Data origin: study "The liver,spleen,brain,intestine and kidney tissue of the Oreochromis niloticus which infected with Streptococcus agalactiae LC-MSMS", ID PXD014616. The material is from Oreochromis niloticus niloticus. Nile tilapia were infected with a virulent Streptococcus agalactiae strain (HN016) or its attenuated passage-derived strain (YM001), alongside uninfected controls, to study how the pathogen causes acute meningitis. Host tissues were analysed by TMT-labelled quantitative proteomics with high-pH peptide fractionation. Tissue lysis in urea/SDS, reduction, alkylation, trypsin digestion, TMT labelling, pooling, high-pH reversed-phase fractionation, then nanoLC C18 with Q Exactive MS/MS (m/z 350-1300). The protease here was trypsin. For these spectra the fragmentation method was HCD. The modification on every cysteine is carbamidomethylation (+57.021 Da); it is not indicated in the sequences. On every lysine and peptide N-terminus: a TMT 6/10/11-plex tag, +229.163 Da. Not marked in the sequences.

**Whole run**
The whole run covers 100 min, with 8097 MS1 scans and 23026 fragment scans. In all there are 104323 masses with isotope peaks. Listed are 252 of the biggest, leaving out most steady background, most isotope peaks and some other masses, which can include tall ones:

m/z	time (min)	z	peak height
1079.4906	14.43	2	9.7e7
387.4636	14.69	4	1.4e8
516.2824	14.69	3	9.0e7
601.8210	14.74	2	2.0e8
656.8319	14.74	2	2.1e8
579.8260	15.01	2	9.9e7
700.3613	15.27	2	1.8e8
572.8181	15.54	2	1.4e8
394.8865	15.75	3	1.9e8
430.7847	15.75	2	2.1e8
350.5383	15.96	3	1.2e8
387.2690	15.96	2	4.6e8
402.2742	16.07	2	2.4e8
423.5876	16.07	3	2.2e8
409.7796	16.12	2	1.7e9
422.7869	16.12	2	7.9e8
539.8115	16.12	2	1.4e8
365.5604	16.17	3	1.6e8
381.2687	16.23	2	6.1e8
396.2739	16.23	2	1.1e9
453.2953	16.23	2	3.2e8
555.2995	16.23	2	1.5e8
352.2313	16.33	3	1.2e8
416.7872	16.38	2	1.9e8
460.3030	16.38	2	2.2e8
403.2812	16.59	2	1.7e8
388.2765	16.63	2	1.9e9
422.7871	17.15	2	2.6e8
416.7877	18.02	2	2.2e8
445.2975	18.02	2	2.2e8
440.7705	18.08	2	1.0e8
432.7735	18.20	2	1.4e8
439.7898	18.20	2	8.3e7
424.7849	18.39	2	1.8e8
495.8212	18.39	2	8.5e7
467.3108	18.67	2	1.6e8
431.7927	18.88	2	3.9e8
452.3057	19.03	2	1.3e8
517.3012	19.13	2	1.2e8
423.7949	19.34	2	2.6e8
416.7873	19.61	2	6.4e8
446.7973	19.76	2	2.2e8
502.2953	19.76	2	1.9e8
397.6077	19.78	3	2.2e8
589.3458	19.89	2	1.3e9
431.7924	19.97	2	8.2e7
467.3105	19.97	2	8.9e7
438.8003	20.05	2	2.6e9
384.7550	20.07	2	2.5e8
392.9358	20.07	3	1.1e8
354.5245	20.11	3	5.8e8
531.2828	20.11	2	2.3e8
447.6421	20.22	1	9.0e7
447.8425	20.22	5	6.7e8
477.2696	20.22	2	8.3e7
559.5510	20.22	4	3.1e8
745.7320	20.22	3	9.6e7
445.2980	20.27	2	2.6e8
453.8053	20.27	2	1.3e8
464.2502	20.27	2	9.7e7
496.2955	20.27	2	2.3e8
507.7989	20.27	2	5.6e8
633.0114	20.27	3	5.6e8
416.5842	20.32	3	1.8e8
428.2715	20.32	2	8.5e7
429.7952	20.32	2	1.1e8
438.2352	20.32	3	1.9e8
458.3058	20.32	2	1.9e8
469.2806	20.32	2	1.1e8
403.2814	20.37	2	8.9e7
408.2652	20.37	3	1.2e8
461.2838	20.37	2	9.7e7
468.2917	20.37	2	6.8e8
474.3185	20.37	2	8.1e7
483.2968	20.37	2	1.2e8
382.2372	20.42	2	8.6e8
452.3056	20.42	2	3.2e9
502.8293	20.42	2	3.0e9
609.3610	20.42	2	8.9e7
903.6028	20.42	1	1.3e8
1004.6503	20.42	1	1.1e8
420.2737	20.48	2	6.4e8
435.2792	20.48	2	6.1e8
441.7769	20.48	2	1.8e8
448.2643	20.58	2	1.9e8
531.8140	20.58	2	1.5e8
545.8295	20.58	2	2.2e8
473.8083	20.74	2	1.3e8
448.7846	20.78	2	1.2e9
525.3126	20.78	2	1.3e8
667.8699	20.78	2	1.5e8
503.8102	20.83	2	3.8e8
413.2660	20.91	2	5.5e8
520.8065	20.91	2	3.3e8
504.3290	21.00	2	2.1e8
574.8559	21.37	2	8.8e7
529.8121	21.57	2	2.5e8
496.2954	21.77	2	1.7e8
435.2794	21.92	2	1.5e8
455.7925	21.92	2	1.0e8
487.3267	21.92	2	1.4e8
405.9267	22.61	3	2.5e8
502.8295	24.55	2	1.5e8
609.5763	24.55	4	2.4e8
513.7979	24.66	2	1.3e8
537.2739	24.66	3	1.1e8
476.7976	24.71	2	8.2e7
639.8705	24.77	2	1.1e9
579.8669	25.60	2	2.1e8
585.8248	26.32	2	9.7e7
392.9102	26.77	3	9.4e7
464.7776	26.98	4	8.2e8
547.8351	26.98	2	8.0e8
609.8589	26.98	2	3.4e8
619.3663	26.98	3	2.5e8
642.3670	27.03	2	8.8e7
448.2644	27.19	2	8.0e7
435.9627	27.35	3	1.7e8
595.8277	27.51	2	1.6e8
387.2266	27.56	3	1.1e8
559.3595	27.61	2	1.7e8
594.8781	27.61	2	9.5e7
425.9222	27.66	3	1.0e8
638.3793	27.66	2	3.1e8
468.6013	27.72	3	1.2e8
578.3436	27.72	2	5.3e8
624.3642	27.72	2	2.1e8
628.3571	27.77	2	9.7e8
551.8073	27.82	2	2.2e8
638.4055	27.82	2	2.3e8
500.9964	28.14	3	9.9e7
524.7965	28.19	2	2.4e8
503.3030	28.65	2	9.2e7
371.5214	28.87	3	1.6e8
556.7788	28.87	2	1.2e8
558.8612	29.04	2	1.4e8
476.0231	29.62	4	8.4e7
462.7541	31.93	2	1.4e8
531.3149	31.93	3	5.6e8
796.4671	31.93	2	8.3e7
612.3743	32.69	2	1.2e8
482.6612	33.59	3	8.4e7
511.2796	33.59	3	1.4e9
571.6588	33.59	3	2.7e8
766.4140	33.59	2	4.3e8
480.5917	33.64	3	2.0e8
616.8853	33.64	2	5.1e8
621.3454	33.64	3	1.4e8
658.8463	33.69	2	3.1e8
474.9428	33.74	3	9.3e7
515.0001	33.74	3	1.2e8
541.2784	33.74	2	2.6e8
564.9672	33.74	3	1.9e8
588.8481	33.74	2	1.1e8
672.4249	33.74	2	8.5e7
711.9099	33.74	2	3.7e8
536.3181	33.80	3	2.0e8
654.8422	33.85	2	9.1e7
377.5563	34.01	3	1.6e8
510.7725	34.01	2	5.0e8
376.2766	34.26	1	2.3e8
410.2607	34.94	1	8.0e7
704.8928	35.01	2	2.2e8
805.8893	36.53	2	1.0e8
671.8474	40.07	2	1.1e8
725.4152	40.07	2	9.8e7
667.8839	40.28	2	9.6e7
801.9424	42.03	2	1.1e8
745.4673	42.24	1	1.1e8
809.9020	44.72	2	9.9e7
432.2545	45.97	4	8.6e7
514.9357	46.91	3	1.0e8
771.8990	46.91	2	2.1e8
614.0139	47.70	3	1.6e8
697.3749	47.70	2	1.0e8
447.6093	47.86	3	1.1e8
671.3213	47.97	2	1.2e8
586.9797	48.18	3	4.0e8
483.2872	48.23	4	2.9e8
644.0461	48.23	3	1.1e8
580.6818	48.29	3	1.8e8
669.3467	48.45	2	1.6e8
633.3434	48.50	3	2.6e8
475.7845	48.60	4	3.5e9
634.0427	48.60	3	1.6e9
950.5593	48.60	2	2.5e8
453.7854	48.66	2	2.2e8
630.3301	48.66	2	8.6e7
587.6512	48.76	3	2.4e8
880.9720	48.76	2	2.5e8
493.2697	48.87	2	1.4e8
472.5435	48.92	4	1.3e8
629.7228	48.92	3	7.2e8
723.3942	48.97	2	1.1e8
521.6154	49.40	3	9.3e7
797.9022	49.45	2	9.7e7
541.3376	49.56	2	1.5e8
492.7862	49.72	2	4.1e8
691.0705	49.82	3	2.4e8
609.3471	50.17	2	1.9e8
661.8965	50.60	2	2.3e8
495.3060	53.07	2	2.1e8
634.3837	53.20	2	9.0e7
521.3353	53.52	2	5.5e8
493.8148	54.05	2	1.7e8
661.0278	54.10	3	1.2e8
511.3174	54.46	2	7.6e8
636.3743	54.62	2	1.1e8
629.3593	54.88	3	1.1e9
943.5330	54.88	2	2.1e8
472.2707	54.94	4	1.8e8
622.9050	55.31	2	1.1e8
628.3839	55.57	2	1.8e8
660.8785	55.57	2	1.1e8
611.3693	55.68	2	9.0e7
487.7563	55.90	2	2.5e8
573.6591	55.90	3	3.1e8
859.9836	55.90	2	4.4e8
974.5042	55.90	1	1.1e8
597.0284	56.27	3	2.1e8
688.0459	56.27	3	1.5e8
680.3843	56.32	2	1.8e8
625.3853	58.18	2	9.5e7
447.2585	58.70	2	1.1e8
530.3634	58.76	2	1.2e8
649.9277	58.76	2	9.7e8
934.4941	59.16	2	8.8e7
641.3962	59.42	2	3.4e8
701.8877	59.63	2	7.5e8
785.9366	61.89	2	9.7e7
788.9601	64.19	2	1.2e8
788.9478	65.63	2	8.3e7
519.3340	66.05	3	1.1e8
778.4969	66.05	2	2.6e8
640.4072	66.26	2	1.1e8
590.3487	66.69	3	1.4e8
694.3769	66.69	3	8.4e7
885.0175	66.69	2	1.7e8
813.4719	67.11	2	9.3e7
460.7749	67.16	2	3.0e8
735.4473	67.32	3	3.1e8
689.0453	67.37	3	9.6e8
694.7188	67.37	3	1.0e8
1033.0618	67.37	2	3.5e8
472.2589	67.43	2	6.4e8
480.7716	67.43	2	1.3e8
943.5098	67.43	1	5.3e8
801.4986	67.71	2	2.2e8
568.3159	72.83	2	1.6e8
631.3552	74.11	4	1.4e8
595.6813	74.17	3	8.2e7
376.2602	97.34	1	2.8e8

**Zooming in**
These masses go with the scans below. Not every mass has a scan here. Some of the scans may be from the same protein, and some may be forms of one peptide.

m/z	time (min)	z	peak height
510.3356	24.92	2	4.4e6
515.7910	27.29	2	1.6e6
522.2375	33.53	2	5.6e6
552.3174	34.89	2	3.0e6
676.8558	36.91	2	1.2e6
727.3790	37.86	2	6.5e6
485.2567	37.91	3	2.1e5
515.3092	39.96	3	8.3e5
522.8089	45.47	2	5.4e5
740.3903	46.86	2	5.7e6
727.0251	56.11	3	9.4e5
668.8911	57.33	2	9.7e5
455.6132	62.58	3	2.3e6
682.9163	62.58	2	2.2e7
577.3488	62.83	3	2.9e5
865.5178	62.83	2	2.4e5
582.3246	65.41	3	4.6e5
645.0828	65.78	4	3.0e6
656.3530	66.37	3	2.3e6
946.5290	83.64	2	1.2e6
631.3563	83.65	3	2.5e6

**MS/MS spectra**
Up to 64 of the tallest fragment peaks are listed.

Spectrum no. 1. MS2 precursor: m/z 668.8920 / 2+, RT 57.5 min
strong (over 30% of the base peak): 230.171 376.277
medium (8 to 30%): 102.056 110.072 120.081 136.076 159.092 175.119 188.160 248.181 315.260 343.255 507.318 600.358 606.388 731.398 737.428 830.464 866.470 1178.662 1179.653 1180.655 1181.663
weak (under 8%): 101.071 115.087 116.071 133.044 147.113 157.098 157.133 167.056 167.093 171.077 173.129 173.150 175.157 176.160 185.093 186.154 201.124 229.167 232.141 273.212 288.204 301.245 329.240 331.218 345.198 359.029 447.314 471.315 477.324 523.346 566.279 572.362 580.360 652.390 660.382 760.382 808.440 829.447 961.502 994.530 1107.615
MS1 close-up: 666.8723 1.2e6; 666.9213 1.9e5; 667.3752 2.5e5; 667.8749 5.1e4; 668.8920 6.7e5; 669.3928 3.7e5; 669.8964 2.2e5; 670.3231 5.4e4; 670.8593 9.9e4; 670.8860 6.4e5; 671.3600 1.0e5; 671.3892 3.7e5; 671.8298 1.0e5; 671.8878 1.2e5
Assignments:
101.07	Q immonium
102.06	E immonium
230.17	cleaved tag
315.26	a1+
343.26	b1+
376.28	y1+
471.32	b2+
507.32	y2+
572.36	a3+
600.36	b3+
606.39	y3+
660.38	parent-NH3++
731.40	b4+
737.43	y4+
830.46	b5+
866.47	y5+
961.50	b6+
994.53	y6+
Proposed sequence: LQEMVMK [99%]
Protein: VPS37B subunit of ESCRT-I b (VPS37B, I3KGG6)

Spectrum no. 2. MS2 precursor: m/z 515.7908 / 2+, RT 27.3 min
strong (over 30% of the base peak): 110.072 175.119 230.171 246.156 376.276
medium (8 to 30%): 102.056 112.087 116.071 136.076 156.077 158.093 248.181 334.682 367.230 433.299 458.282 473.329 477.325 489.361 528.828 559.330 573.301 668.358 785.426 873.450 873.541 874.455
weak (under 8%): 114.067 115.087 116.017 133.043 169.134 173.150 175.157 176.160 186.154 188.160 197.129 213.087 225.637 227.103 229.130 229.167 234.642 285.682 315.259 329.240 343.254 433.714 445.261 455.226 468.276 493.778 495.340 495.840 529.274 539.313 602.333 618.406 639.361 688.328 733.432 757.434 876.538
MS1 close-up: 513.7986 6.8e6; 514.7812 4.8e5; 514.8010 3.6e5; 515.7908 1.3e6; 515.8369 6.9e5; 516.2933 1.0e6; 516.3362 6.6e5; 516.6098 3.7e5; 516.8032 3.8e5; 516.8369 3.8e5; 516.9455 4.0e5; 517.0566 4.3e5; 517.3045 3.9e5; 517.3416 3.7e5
Assignments:
102.06	E immonium
112.09	R-NH3 immonium
158.09	y1-NH3+
175.12	y1+
229.13	y2-NH3+
230.17	cleaved tag
246.16	y2+
315.26	a1+
343.25	b1+
455.23	y4-NH3+
458.28	b2+
559.33	b3+
573.30	y5+
688.33	y6+
757.43	a5+
785.43	b5+
Proposed sequence: LDTPEAR [95%]
Protein: mitogen-activated protein kinase (mapk13, A0A669C471)

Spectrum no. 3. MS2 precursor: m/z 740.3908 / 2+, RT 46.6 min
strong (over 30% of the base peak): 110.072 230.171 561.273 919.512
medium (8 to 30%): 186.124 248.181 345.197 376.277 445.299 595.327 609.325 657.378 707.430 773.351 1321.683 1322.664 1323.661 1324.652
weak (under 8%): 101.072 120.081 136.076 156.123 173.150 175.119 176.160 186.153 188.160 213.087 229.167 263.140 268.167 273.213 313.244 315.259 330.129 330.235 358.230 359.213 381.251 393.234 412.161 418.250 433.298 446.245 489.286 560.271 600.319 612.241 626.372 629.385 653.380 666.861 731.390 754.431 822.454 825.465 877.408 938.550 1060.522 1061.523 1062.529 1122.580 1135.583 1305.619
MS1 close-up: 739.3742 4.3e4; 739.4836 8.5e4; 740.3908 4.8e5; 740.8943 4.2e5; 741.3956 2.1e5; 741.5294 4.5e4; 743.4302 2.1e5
Assignments:
120.08	F immonium
230.17	cleaved tag
263.14	y2+
345.20	b1+
418.25	a2+
446.25	b2+
561.27	b3+
600.32	b7-H2O++
609.33	b7++
657.38	internal PDSK
707.43	y4+
731.39	parent-H2O++
754.43	internal PDSKP
773.35	b5+
822.45	y5+
919.51	y6+
1135.58	y8+
Proposed sequence: DTDPDSKPF [99%]
Protein: Septin 6 (SEPTIN6, A0A669ES27)

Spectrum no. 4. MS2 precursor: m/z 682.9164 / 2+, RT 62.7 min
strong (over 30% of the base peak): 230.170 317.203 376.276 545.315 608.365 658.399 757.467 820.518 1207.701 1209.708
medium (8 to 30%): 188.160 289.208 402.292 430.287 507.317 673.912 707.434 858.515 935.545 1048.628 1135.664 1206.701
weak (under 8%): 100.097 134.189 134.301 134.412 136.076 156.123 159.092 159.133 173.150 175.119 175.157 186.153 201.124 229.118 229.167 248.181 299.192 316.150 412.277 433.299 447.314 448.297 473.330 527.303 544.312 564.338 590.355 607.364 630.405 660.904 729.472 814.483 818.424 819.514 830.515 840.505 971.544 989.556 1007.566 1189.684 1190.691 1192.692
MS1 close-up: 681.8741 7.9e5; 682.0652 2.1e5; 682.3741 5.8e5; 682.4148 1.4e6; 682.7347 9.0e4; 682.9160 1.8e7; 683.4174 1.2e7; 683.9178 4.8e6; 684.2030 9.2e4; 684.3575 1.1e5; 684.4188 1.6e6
Assignments:
201.12	internal VT
229.12	internal LD
230.17	cleaved tag
289.21	a1+
317.20	b1+
376.28	y1+
402.29	a2+
412.28	b2-H2O+
430.29	b2+
507.32	y2+
527.30	b3-H2O+
545.32	b3+
590.36	y3-H2O+
608.37	y3+
630.41	a4+
658.40	b4+
673.91	parent-H2O++
707.43	y4+
729.47	a5+
757.47	b5+
820.52	y5+
830.52	a6+
840.51	b6-H2O+
858.52	b6+
935.55	y6+
971.54	b7-H2O+
989.56	b7+
1048.63	y7+
Proposed sequence: SLDLVTMK [99%]
Protein: Septin 6 (SEPTIN6, A0A669ES27)

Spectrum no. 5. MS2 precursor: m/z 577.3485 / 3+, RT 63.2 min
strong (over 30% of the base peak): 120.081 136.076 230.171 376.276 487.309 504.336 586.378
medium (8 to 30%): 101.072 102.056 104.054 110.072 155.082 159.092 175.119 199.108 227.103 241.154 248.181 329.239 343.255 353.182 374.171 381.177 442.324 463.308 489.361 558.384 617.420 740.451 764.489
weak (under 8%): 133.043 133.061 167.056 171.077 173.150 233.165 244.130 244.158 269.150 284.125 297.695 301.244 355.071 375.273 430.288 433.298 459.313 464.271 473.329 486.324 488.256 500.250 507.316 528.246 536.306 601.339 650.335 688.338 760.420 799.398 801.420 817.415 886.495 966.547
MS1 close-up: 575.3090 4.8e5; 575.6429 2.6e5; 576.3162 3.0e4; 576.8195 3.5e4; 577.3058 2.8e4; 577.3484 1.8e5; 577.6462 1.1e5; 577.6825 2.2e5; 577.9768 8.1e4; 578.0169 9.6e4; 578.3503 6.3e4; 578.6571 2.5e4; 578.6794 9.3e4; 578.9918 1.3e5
Assignments:
101.07	Q immonium
102.06	E immonium
120.08	F immonium
155.08	internal PG
199.11	internal PE-CO
227.10	internal PE
230.17	cleaved tag
244.16	y2-NH3++
284.13	internal GPE
301.24	a1+
329.24	b1+
374.17	internal PEF
376.28	y1+
381.18	internal PGPE
430.29	b2+
459.31	a3+
486.32	y2-H2O+
487.31	b3+
504.34	y2+
528.25	internal PGPEF
558.38	a4+
586.38	b4+
617.42	y3+
740.45	b6+
764.49	y4+
966.55	b8+
Proposed sequence: VTGVPGPEFIQK [99%]
Protein: mitogen-activated protein kinase (mapk13, A0A669C471)

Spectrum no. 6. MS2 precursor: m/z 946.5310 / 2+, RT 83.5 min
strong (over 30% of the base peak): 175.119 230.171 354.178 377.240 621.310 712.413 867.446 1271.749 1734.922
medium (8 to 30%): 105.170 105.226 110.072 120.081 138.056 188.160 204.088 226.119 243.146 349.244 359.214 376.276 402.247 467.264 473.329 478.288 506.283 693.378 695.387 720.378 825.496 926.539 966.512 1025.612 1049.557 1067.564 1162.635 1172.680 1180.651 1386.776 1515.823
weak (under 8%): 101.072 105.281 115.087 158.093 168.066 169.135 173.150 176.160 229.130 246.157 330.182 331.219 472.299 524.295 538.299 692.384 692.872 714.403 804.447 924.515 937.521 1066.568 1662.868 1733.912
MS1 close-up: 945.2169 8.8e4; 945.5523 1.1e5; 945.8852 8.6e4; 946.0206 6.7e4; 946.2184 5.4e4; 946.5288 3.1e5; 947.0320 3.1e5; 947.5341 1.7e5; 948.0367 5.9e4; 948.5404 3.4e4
Assignments:
101.07	Q immonium
120.08	F immonium
158.09	y1-NH3+
175.12	y1+
226.12	internal PQ
229.13	y2-NH3+
230.17	cleaved tag
246.16	y2+
349.24	a1+
354.18	internal PQQ
377.24	b1+
467.26	internal IPQQ
478.29	a2+
506.28	b2+
538.30	internal PQQIA
621.31	b3+
692.38	a4+
695.39	y6-NH3+
712.41	y6+
720.38	b4+
825.50	y7+
867.45	b5+
926.54	y8+
937.52	parent-H2O++
966.51	b6+
1025.61	y9+
1049.56	b7-H2O+
1067.56	b7+
1162.64	b8-H2O+
1172.68	y10+
1180.65	b8+
1271.75	y11+
1386.78	y12+
1515.82	y13+
Proposed sequence: FEDVFVTIPQQIAR [99%]
Protein: NADH dehydrogenase [ubiquinone] 1 alpha subcomplex subunit 9, mitochondrial (NDUFA9, A0A669DKW5)

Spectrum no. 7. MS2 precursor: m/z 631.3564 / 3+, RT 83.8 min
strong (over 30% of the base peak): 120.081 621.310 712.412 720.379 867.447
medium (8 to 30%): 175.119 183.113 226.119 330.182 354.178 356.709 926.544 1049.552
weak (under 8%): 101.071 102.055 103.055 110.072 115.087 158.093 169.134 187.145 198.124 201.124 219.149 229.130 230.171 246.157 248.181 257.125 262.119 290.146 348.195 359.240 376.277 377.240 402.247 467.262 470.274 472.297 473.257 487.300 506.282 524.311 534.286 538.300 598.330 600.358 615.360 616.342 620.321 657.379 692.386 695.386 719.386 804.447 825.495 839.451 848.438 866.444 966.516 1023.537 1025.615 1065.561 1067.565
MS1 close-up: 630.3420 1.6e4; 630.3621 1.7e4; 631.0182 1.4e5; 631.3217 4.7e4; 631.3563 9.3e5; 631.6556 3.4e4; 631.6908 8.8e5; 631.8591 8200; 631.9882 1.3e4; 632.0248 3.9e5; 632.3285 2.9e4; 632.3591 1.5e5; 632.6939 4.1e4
The same neutral mass as scan 6, at another charge and at about the same time. Shared peaks include that scan's b6+, b7+, y1+, y2+, y6+, y7+, y8+ and y9+.
Assignments:
101.07	Q immonium
102.06	E immonium
120.08	F immonium
158.09	y1-NH3+
175.12	y1+
183.11	internal VT-H2O
198.12	internal PQ-CO
201.12	internal VT
226.12	internal PQ
229.13	y2-NH3+
230.17	cleaved tag
246.16	y2+
257.13	internal QQ
348.20	y6-NH3++
354.18	internal PQQ
356.71	y6++
359.24	y3+
377.24	b1+
467.26	internal IPQQ
470.27	y4-NH3+
487.30	y4+
506.28	b2+
538.30	internal PQQIA
598.33	y5-NH3+
615.36	y5+
621.31	b3+
692.39	a4+
695.39	y6-NH3+
712.41	y6+
720.38	b4+
825.50	y7+
839.45	a5+
867.45	b5+
926.54	y8+
966.52	b6+
1025.62	y9+
1049.55	b7-H2O+
1067.57	b7+
Proposed sequence: FEDVFVTIPQQIAR [99%]
Protein: NADH dehydrogenase [ubiquinone] 1 alpha subcomplex subunit 9, mitochondrial (NDUFA9, A0A669DKW5)

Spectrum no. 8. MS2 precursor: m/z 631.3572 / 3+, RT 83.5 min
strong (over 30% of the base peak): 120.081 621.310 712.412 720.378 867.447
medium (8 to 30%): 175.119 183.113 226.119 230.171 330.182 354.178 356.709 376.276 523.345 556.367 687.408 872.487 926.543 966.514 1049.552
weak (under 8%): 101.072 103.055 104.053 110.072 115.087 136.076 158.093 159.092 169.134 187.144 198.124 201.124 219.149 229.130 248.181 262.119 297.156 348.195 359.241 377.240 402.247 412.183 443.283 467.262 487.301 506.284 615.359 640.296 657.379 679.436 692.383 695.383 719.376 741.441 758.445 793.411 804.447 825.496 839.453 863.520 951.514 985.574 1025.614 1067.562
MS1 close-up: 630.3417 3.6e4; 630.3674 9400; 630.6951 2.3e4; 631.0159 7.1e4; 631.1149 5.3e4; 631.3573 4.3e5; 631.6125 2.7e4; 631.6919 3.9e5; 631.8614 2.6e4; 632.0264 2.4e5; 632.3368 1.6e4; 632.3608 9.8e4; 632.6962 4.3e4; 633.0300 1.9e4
Same neutral mass as scan 6, at another charge and at about the same time. Recurring here: scan 6's b5+, b6+, b7+, y1+, y6+, y7+, y8+ and y9+.
Assignments:
101.07	Q immonium
120.08	F immonium
158.09	y1-NH3+
175.12	y1+
183.11	internal VT-H2O
198.12	internal PQ-CO
201.12	internal VT
226.12	internal PQ
229.13	y2-NH3+
230.17	cleaved tag
348.20	y6-NH3++
354.18	internal PQQ
356.71	y6++
359.24	y3+
377.24	b1+
467.26	internal IPQQ
487.30	y4+
506.28	b2+
615.36	y5+
621.31	b3+
692.38	a4+
695.38	y6-NH3+
712.41	y6+
720.38	b4+
825.50	y7+
839.45	a5+
867.45	b5+
926.54	y8+
966.51	b6+
1025.61	y9+
1049.55	b7-H2O+
1067.56	b7+
Proposed sequence: FEDVFVTIPQQIAR [99%]
Protein: NADH dehydrogenase [ubiquinone] 1 alpha subcomplex subunit 9, mitochondrial (NDUFA9, A0A669DKW5)

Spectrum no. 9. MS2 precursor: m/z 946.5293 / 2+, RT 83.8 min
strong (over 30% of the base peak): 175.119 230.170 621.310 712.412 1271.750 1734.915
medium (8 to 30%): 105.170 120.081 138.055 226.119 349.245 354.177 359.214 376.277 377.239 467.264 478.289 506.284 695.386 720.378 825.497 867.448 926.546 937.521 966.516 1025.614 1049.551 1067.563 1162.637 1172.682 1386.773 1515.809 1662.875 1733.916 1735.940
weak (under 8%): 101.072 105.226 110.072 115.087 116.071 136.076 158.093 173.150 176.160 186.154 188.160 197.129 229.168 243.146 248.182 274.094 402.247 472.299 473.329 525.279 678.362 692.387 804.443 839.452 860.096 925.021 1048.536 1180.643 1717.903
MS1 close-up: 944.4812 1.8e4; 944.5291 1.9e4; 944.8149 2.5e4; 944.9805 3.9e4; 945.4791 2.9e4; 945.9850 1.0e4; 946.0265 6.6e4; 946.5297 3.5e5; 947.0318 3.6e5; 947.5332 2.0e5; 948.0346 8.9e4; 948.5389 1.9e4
Same neutral mass as scan 7, in a different charge state and at about the same time. Shared peaks include scan 7's b5+, b6+, b7+, y1+, y6+, y7+, y8+ and y9+.
Assignments:
101.07	Q immonium
120.08	F immonium
158.09	y1-NH3+
175.12	y1+
226.12	internal PQ
230.17	cleaved tag
349.25	a1+
354.18	internal PQQ
377.24	b1+
467.26	internal IPQQ
478.29	a2+
506.28	b2+
621.31	b3+
692.39	a4+
695.39	y6-NH3+
712.41	y6+
720.38	b4+
825.50	y7+
839.45	a5+
867.45	b5+
926.55	y8+
937.52	parent-H2O++
966.52	b6+
1025.61	y9+
1049.55	b7-H2O+
1067.56	b7+
1162.64	b8-H2O+
1172.68	y10+
1180.64	b8+
1271.75	y11+
1386.77	y12+
1515.81	y13+
Proposed sequence: FEDVFVTIPQQIAR [99%]
Protein: NADH dehydrogenase [ubiquinone] 1 alpha subcomplex subunit 9, mitochondrial (NDUFA9, A0A669DKW5)

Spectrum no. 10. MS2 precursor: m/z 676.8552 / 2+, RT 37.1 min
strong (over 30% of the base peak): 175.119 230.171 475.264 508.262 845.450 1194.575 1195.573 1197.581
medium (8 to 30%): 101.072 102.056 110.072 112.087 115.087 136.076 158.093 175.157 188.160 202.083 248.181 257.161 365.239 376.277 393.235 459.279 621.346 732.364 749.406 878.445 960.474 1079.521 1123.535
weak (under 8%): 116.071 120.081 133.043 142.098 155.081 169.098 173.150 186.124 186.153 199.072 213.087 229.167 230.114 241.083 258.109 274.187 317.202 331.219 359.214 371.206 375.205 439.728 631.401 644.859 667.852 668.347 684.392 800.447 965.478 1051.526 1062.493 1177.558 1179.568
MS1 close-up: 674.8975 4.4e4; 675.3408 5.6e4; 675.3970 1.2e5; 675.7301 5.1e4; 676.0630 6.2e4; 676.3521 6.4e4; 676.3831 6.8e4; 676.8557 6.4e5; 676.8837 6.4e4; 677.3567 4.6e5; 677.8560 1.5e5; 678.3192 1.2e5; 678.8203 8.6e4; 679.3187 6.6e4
Assignments:
101.07	Q immonium
102.06	E immonium
112.09	R-NH3 immonium
136.08	Y immonium
158.09	y1-NH3+
175.12	y1+
202.08	internal SN
230.11	internal QE-CO
230.17	cleaved tag
257.16	y2-NH3+
258.11	internal QE
274.19	y2+
365.24	a1+
371.21	y3-NH3+
393.24	b1+
475.26	y4+
508.26	b2+
621.35	b3+
667.85	parent-H2O++
668.35	parent-NH3++
732.36	y6+
749.41	b4+
845.45	y7+
878.45	b5+
960.47	y8+
965.48	b6+
1051.53	a7+
1062.49	b7-NH3+
1079.52	b7+
Proposed sequence: YDLQESNVR [99%]
Protein: a variant or close relative of Septin 6 (SEPTIN6, A0A669ES27)

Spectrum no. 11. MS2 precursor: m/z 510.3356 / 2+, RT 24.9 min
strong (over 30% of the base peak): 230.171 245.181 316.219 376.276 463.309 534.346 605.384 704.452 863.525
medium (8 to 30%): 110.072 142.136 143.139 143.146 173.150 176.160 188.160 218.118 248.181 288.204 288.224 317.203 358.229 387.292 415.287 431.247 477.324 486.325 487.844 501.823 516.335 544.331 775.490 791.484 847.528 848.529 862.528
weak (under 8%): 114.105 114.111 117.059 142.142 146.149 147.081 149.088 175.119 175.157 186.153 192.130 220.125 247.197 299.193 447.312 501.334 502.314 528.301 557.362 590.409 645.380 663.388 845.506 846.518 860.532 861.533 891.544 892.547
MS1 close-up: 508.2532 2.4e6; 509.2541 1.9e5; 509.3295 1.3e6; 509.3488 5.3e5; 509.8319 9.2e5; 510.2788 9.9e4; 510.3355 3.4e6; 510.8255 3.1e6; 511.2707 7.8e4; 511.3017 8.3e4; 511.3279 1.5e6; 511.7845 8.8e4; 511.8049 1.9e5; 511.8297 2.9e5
Assignments: none made
Proposed sequence: unknown

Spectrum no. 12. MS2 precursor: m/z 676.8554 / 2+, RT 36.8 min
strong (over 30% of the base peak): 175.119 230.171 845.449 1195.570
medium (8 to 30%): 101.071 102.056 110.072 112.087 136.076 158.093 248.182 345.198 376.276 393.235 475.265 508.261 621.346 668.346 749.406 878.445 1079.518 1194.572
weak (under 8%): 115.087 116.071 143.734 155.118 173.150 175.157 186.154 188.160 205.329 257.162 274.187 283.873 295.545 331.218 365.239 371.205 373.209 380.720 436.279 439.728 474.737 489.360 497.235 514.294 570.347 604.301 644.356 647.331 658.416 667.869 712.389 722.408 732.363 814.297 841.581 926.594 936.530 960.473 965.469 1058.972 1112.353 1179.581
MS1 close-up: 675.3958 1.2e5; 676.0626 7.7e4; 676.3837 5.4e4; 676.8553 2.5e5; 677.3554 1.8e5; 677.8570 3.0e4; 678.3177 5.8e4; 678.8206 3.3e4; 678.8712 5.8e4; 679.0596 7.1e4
Same precursor as scan 10 and at about the same time. Shared peaks include scan 10's b6+, b7+, y1+, y2+, y4+, y6+, y7+ and y8+.
Assignments:
101.07	Q immonium
102.06	E immonium
112.09	R-NH3 immonium
136.08	Y immonium
158.09	y1-NH3+
175.12	y1+
230.17	cleaved tag
257.16	y2-NH3+
274.19	y2+
365.24	a1+
371.21	y3-NH3+
393.24	b1+
475.27	y4+
508.26	b2+
604.30	y5+
621.35	b3+
668.35	parent-NH3++
732.36	y6+
749.41	b4+
845.45	y7+
878.45	b5+
960.47	y8+
965.47	b6+
1079.52	b7+
Proposed sequence: YDLQESNVR [99%]
Protein: a variant or close relative of Septin 6 (SEPTIN6, A0A669ES27)

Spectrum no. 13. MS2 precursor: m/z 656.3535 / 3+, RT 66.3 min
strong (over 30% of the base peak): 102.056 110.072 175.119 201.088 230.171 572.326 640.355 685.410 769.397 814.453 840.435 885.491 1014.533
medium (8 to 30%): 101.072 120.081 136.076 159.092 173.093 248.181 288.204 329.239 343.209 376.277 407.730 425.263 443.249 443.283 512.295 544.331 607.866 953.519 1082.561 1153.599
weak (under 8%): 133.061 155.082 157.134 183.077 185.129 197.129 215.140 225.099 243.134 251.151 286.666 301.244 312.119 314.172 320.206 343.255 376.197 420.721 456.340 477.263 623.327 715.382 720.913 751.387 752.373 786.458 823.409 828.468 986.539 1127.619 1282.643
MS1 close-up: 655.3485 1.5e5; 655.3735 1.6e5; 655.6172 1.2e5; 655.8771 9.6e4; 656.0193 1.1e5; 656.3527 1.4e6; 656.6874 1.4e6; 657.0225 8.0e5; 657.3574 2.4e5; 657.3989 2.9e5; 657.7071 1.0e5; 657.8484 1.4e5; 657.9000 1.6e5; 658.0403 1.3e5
Assignments:
101.07	Q immonium
102.06	E immonium
110.07	H immonium
157.13	internal LA-CO
173.09	internal EA-CO
175.12	y1+
183.08	internal EA-H2O
185.13	internal LA
201.09	internal EA
215.14	internal EL-CO
225.10	internal SH
230.17	cleaved tag
243.13	internal EL
251.15	internal HL
288.20	y2+
301.24	a1+
314.17	internal LEA
329.24	b1+
376.20	y6-H2O++
420.72	y7++
425.26	y3+
443.28	b2+
477.26	y8++
512.30	y4+
544.33	a3+
572.33	b3+
623.33	y5-NH3+
640.36	y5+
685.41	b4+
751.39	y6-H2O+
752.37	y6-NH3+
769.40	y6+
786.46	a5+
814.45	b5+
823.41	y7-NH3+
840.44	y7+
885.49	b6+
953.52	y8+
986.54	a7+
1014.53	b7+
1082.56	y9+
1127.62	b8+
1153.60	y10+
1282.64	y11+
Proposed sequence: VNELEAELAEQSHLR [99%]
Protein: Huntingtin-interacting protein 1 (HIP1, A0A669BYY4)

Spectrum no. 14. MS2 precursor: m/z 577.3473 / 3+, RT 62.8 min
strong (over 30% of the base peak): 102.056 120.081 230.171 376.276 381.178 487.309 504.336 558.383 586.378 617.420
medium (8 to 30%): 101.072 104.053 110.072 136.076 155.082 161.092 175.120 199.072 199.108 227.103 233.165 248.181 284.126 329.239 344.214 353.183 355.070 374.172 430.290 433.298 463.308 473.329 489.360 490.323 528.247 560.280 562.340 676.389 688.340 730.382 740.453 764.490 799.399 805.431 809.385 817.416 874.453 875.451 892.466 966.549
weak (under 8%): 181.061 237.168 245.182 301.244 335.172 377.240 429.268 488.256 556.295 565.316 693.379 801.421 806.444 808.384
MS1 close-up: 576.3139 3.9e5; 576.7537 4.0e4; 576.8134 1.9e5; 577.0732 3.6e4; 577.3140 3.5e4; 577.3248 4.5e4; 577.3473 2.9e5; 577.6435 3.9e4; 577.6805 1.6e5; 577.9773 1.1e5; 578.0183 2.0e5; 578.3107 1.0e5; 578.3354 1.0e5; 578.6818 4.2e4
Same precursor as scan 5 and at about the same time. Shared peaks include that scan's b3+, b4+, b6+, b8+, y1+, y2+, y3+ and y4+.
Assignments:
101.07	Q immonium
102.06	E immonium
120.08	F immonium
155.08	internal PG
199.11	internal PE-CO
227.10	internal PE
230.17	cleaved tag
284.13	internal GPE
301.24	a1+
329.24	b1+
374.17	internal PEF
376.28	y1+
381.18	internal PGPE
430.29	b2+
487.31	b3+
504.34	y2+
528.25	internal PGPEF
558.38	a4+
586.38	b4+
617.42	y3+
740.45	b6+
764.49	y4+
966.55	b8+
Proposed sequence: VTGVPGPEFIQK [99%]
Protein: mitogen-activated protein kinase (mapk13, A0A669C471)

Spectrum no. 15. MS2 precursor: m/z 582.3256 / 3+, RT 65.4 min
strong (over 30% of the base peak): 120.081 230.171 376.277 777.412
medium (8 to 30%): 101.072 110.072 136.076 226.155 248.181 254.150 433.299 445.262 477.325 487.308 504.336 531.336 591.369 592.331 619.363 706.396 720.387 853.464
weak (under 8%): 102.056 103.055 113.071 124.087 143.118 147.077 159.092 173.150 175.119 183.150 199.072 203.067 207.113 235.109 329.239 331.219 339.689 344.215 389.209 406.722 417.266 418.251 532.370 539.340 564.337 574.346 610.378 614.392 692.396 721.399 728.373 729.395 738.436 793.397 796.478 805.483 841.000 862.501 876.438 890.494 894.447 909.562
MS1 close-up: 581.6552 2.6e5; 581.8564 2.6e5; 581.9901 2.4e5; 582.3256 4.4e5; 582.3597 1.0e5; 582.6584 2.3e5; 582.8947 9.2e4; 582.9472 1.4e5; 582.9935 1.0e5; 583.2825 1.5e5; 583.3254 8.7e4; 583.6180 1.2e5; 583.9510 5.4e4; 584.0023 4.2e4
Assignments:
120.08	F immonium
230.17	cleaved tag
376.28	y1+
418.25	b2+
477.33	y2+
531.34	b3+
574.35	y3-NH3+
591.37	y3+
729.40	b5-CH4SO+
738.44	y4+
793.40	b5+
876.44	b6-H2O+
894.45	b6+
Proposed sequence: STLM[Oxidation]DTLFNTK [95%]
Protein: Septin 6 (SEPTIN6, A0A669ES27)

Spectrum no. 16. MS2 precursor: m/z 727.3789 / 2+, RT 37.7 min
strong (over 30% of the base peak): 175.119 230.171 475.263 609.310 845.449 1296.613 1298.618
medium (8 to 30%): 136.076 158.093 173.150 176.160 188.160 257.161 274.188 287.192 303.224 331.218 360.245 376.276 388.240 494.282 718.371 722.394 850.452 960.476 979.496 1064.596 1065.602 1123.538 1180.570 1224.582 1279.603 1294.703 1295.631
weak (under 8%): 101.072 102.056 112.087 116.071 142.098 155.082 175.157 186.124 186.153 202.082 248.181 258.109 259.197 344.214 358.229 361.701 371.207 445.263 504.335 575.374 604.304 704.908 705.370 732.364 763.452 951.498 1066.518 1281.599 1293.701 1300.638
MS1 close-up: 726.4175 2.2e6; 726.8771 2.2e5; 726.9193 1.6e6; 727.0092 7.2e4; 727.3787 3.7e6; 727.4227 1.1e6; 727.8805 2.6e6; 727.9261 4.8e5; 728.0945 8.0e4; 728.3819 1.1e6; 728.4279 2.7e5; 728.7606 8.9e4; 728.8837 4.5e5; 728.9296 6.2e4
Compared with scan 12, the neutral mass is about 101.05 Da heavier. Recurring here: scan 12's y1+, y2+, y4+, y5+, y6+, y7+ and y8+. Shifted by that mass: scan 12's b1+ to 494.28 (b2+ here), b2+ to 609.31 (b3+ here), b3+ to 722.39 (b4+ here), b4+ to 850.45 (b5+ here), b5+ to 979.50 (b6+ here).
Assignments:
101.07	Q immonium
102.06	E immonium
112.09	R-NH3 immonium
136.08	Y immonium
158.09	y1-NH3+
175.12	y1+
202.08	internal SN
230.17	cleaved tag
257.16	y2-NH3+
258.11	internal QE
274.19	y2+
303.22	a1+
331.22	b1+
371.21	y3-NH3+
475.26	y4+
494.28	b2+
604.30	y5+
609.31	b3+
718.37	parent-H2O++
722.39	b4+
732.36	y6+
845.45	y7+
850.45	b5+
951.50	a6+
960.48	y8+
979.50	b6+
1066.52	b7+
1123.54	y9+
1180.57	b8+
Proposed sequence: TYDLQESNVR [99%]
Protein: a variant or close relative of Septin 6 (SEPTIN6, A0A669ES27)

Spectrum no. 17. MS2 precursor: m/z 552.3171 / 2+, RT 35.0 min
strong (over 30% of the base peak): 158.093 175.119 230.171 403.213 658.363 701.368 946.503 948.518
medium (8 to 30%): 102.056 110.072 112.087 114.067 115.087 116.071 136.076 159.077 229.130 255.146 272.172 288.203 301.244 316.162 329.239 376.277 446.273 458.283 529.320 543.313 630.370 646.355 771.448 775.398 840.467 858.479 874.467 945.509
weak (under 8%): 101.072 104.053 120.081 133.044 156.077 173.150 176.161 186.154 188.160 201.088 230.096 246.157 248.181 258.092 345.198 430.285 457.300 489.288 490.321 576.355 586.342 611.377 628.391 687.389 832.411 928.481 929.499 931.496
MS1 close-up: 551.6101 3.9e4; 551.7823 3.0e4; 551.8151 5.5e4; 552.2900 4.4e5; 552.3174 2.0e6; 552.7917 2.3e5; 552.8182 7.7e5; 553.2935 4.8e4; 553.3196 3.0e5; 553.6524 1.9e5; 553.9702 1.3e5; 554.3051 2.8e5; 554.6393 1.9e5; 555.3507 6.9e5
Assignments:
102.06	E immonium
112.09	R-NH3 immonium
158.09	y1-NH3+
159.08	internal SA
175.12	y1+
201.09	internal EA
229.13	y2-NH3+
230.17	cleaved tag
246.16	y2+
301.24	a1+
316.16	y3-NH3+
329.24	b1+
430.29	a2+
446.27	y4+
458.28	b2+
529.32	b3+
543.31	parent-H2O++
630.37	a4+
646.36	y6+
658.36	b4+
771.45	b5+
775.40	y7+
840.47	b6-H2O+
858.48	b6+
Proposed sequence: VEAELSAR [99%]
Protein: Huntingtin-interacting protein 1 (HIP1, A0A669BYY4)

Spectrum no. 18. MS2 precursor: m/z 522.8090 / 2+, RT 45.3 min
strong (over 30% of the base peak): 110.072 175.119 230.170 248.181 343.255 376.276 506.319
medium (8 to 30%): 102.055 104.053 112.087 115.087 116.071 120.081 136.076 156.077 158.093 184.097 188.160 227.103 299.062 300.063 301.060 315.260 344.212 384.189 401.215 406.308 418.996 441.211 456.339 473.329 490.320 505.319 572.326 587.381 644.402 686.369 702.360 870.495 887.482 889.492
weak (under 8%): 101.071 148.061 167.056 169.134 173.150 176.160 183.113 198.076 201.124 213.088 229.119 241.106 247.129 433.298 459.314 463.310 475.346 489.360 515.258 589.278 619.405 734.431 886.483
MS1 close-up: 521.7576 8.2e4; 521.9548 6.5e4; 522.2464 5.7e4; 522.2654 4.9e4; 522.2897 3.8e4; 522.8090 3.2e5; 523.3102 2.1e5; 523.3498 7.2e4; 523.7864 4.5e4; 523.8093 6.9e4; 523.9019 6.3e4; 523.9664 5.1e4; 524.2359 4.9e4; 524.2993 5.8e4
Assignments:
102.06	E immonium
104.05	M immonium
112.09	R-NH3 immonium
158.09	y1-NH3+
175.12	y1+
230.17	cleaved tag
315.26	a1+
343.26	b1+
384.19	y3-NH3+
401.22	y3+
441.21	y4-NH3+
456.34	b2+
587.38	b3+
589.28	y5+
644.40	b4+
702.36	y6+
870.50	b6+
Proposed sequence: ILMGPER [95%]
Protein: ATP-dependent zinc metalloprotease YME1L1 (YME1L1, A0A669EGW2)

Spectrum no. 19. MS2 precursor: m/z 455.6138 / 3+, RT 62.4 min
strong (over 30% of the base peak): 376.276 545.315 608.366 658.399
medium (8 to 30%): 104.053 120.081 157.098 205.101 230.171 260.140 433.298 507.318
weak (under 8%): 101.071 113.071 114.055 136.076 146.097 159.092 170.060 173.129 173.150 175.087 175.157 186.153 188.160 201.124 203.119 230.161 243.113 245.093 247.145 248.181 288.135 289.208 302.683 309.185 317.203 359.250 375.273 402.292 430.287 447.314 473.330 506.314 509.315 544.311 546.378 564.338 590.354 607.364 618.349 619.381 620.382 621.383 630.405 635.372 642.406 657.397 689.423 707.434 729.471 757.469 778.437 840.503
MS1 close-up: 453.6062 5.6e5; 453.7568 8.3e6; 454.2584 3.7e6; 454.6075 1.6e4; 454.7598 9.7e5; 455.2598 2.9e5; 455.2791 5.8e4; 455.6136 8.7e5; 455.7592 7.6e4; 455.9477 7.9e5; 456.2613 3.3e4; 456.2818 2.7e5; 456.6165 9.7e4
Same neutral mass as scan 4, at another charge and at about the same time. Recurring here: scan 4's b2+, b3+, b4+, b5+, y1+, y2+, y3+ and y4+.
Assignments:
104.05	M immonium
173.13	internal VT-CO
201.12	internal VT
230.17	cleaved tag
289.21	a1+
317.20	b1+
359.25	y1-NH3+
376.28	y1+
402.29	a2+
430.29	b2+
507.32	y2+
545.32	b3+
590.35	y3-H2O+
608.37	y3+
630.41	a4+
658.40	b4+
689.42	y4-H2O+
707.43	y4+
729.47	a5+
757.47	b5+
840.50	b6-H2O+
Proposed sequence: SLDLVTMK [99%]
Protein: Septin 6 (SEPTIN6, A0A669ES27)

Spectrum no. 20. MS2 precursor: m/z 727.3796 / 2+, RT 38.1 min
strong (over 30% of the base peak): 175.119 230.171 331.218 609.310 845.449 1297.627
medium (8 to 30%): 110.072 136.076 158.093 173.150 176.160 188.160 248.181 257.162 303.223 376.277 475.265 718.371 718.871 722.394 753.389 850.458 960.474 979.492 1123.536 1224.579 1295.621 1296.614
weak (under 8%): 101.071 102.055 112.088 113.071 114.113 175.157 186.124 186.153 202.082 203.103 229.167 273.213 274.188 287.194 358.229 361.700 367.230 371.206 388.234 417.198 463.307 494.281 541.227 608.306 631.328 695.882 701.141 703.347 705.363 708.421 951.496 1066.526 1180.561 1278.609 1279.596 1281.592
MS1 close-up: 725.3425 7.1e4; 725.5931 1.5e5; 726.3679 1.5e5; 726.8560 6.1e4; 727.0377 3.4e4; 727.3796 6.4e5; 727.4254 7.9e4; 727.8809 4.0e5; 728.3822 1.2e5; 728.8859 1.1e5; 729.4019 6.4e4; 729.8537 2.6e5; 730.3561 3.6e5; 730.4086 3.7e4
Same precursor as scan 16 and at about the same time. The peaks in common include that scan's b7+, b8+, y1+, y2+, y4+, y7+, y8+ and y9+.
Assignments:
101.07	Q immonium
102.06	E immonium
112.09	R-NH3 immonium
136.08	Y immonium
158.09	y1-NH3+
175.12	y1+
202.08	internal SN
230.17	cleaved tag
257.16	y2-NH3+
274.19	y2+
303.22	a1+
331.22	b1+
371.21	y3-NH3+
388.23	y3+
475.27	y4+
494.28	b2+
609.31	b3+
718.37	parent-H2O++
718.87	parent-NH3++
722.39	b4+
845.45	y7+
850.46	b5+
951.50	a6+
960.47	y8+
979.49	b6+
1066.53	b7+
1123.54	y9+
1180.56	b8+
Proposed sequence: TYDLQESNVR [99%]
Protein: a variant or close relative of Septin 6 (SEPTIN6, A0A669ES27)

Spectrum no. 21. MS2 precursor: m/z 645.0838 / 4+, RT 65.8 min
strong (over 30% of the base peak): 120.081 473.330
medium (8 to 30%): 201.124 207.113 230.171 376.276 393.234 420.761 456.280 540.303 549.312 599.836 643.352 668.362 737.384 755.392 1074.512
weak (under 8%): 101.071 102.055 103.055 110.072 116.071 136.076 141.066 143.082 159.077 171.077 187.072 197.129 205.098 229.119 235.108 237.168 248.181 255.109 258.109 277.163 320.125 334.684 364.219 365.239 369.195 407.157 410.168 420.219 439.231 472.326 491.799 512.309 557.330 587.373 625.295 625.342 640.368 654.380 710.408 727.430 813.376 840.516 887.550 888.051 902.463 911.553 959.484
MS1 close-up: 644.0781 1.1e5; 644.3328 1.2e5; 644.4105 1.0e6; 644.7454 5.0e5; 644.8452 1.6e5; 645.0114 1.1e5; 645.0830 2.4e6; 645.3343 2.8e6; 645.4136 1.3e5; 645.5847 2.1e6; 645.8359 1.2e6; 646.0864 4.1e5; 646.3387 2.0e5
Assignments: none made
Proposed sequence: unidentified

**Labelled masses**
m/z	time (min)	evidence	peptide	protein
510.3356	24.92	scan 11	no label	-
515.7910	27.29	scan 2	LDTPEAR	mapk13
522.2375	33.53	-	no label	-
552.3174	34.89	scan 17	VEAELSAR	HIP1
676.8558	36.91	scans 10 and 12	YDLQESNVR	a variant or close relative of SEPTIN6
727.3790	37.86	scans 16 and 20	TYDLQESNVR	a variant or close relative of SEPTIN6
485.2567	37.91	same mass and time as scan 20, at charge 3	TYDLQESNVR	a variant or close relative of SEPTIN6
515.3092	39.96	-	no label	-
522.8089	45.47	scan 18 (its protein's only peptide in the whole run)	ILMGPER	YME1L1 (rests on one peptide)
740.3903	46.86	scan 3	DTDPDSKPF	SEPTIN6
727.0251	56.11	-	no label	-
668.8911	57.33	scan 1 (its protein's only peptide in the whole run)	LQEMVMK	VPS37B (rests on one peptide)
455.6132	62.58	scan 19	SLDLVTMK	SEPTIN6
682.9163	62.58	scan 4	SLDLVTMK	SEPTIN6
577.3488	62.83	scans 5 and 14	VTGVPGPEFIQK	mapk13
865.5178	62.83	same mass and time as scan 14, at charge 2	VTGVPGPEFIQK	mapk13
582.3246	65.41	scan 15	STLM[Oxidation]DTLFNTK	SEPTIN6
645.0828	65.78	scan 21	no label	-
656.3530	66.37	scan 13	VNELEAELAEQSHLR	HIP1
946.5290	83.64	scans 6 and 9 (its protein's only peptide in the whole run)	FEDVFVTIPQQIAR	NDUFA9 (rests on one peptide)
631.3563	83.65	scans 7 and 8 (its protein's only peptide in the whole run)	FEDVFVTIPQQIAR	NDUFA9 (rests on one peptide)

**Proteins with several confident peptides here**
- Scans 2, 5 and 14: 2 peptides of mitogen-activated protein kinase (mapk13, A0A669C471). These scans cover residues 235-253 of its 363 residues.
- Scans 3, 4, 10, 12, 15, 16, 19 and 20: 5 peptides of Septin 6 (SEPTIN6, A0A669ES27) or of its close relatives.
- Scans 13 and 17: 2 peptides of Huntingtin-interacting protein 1 (HIP1, A0A669BYY4). These scans cover residues 399-413 and 577-584 of its 1050 residues.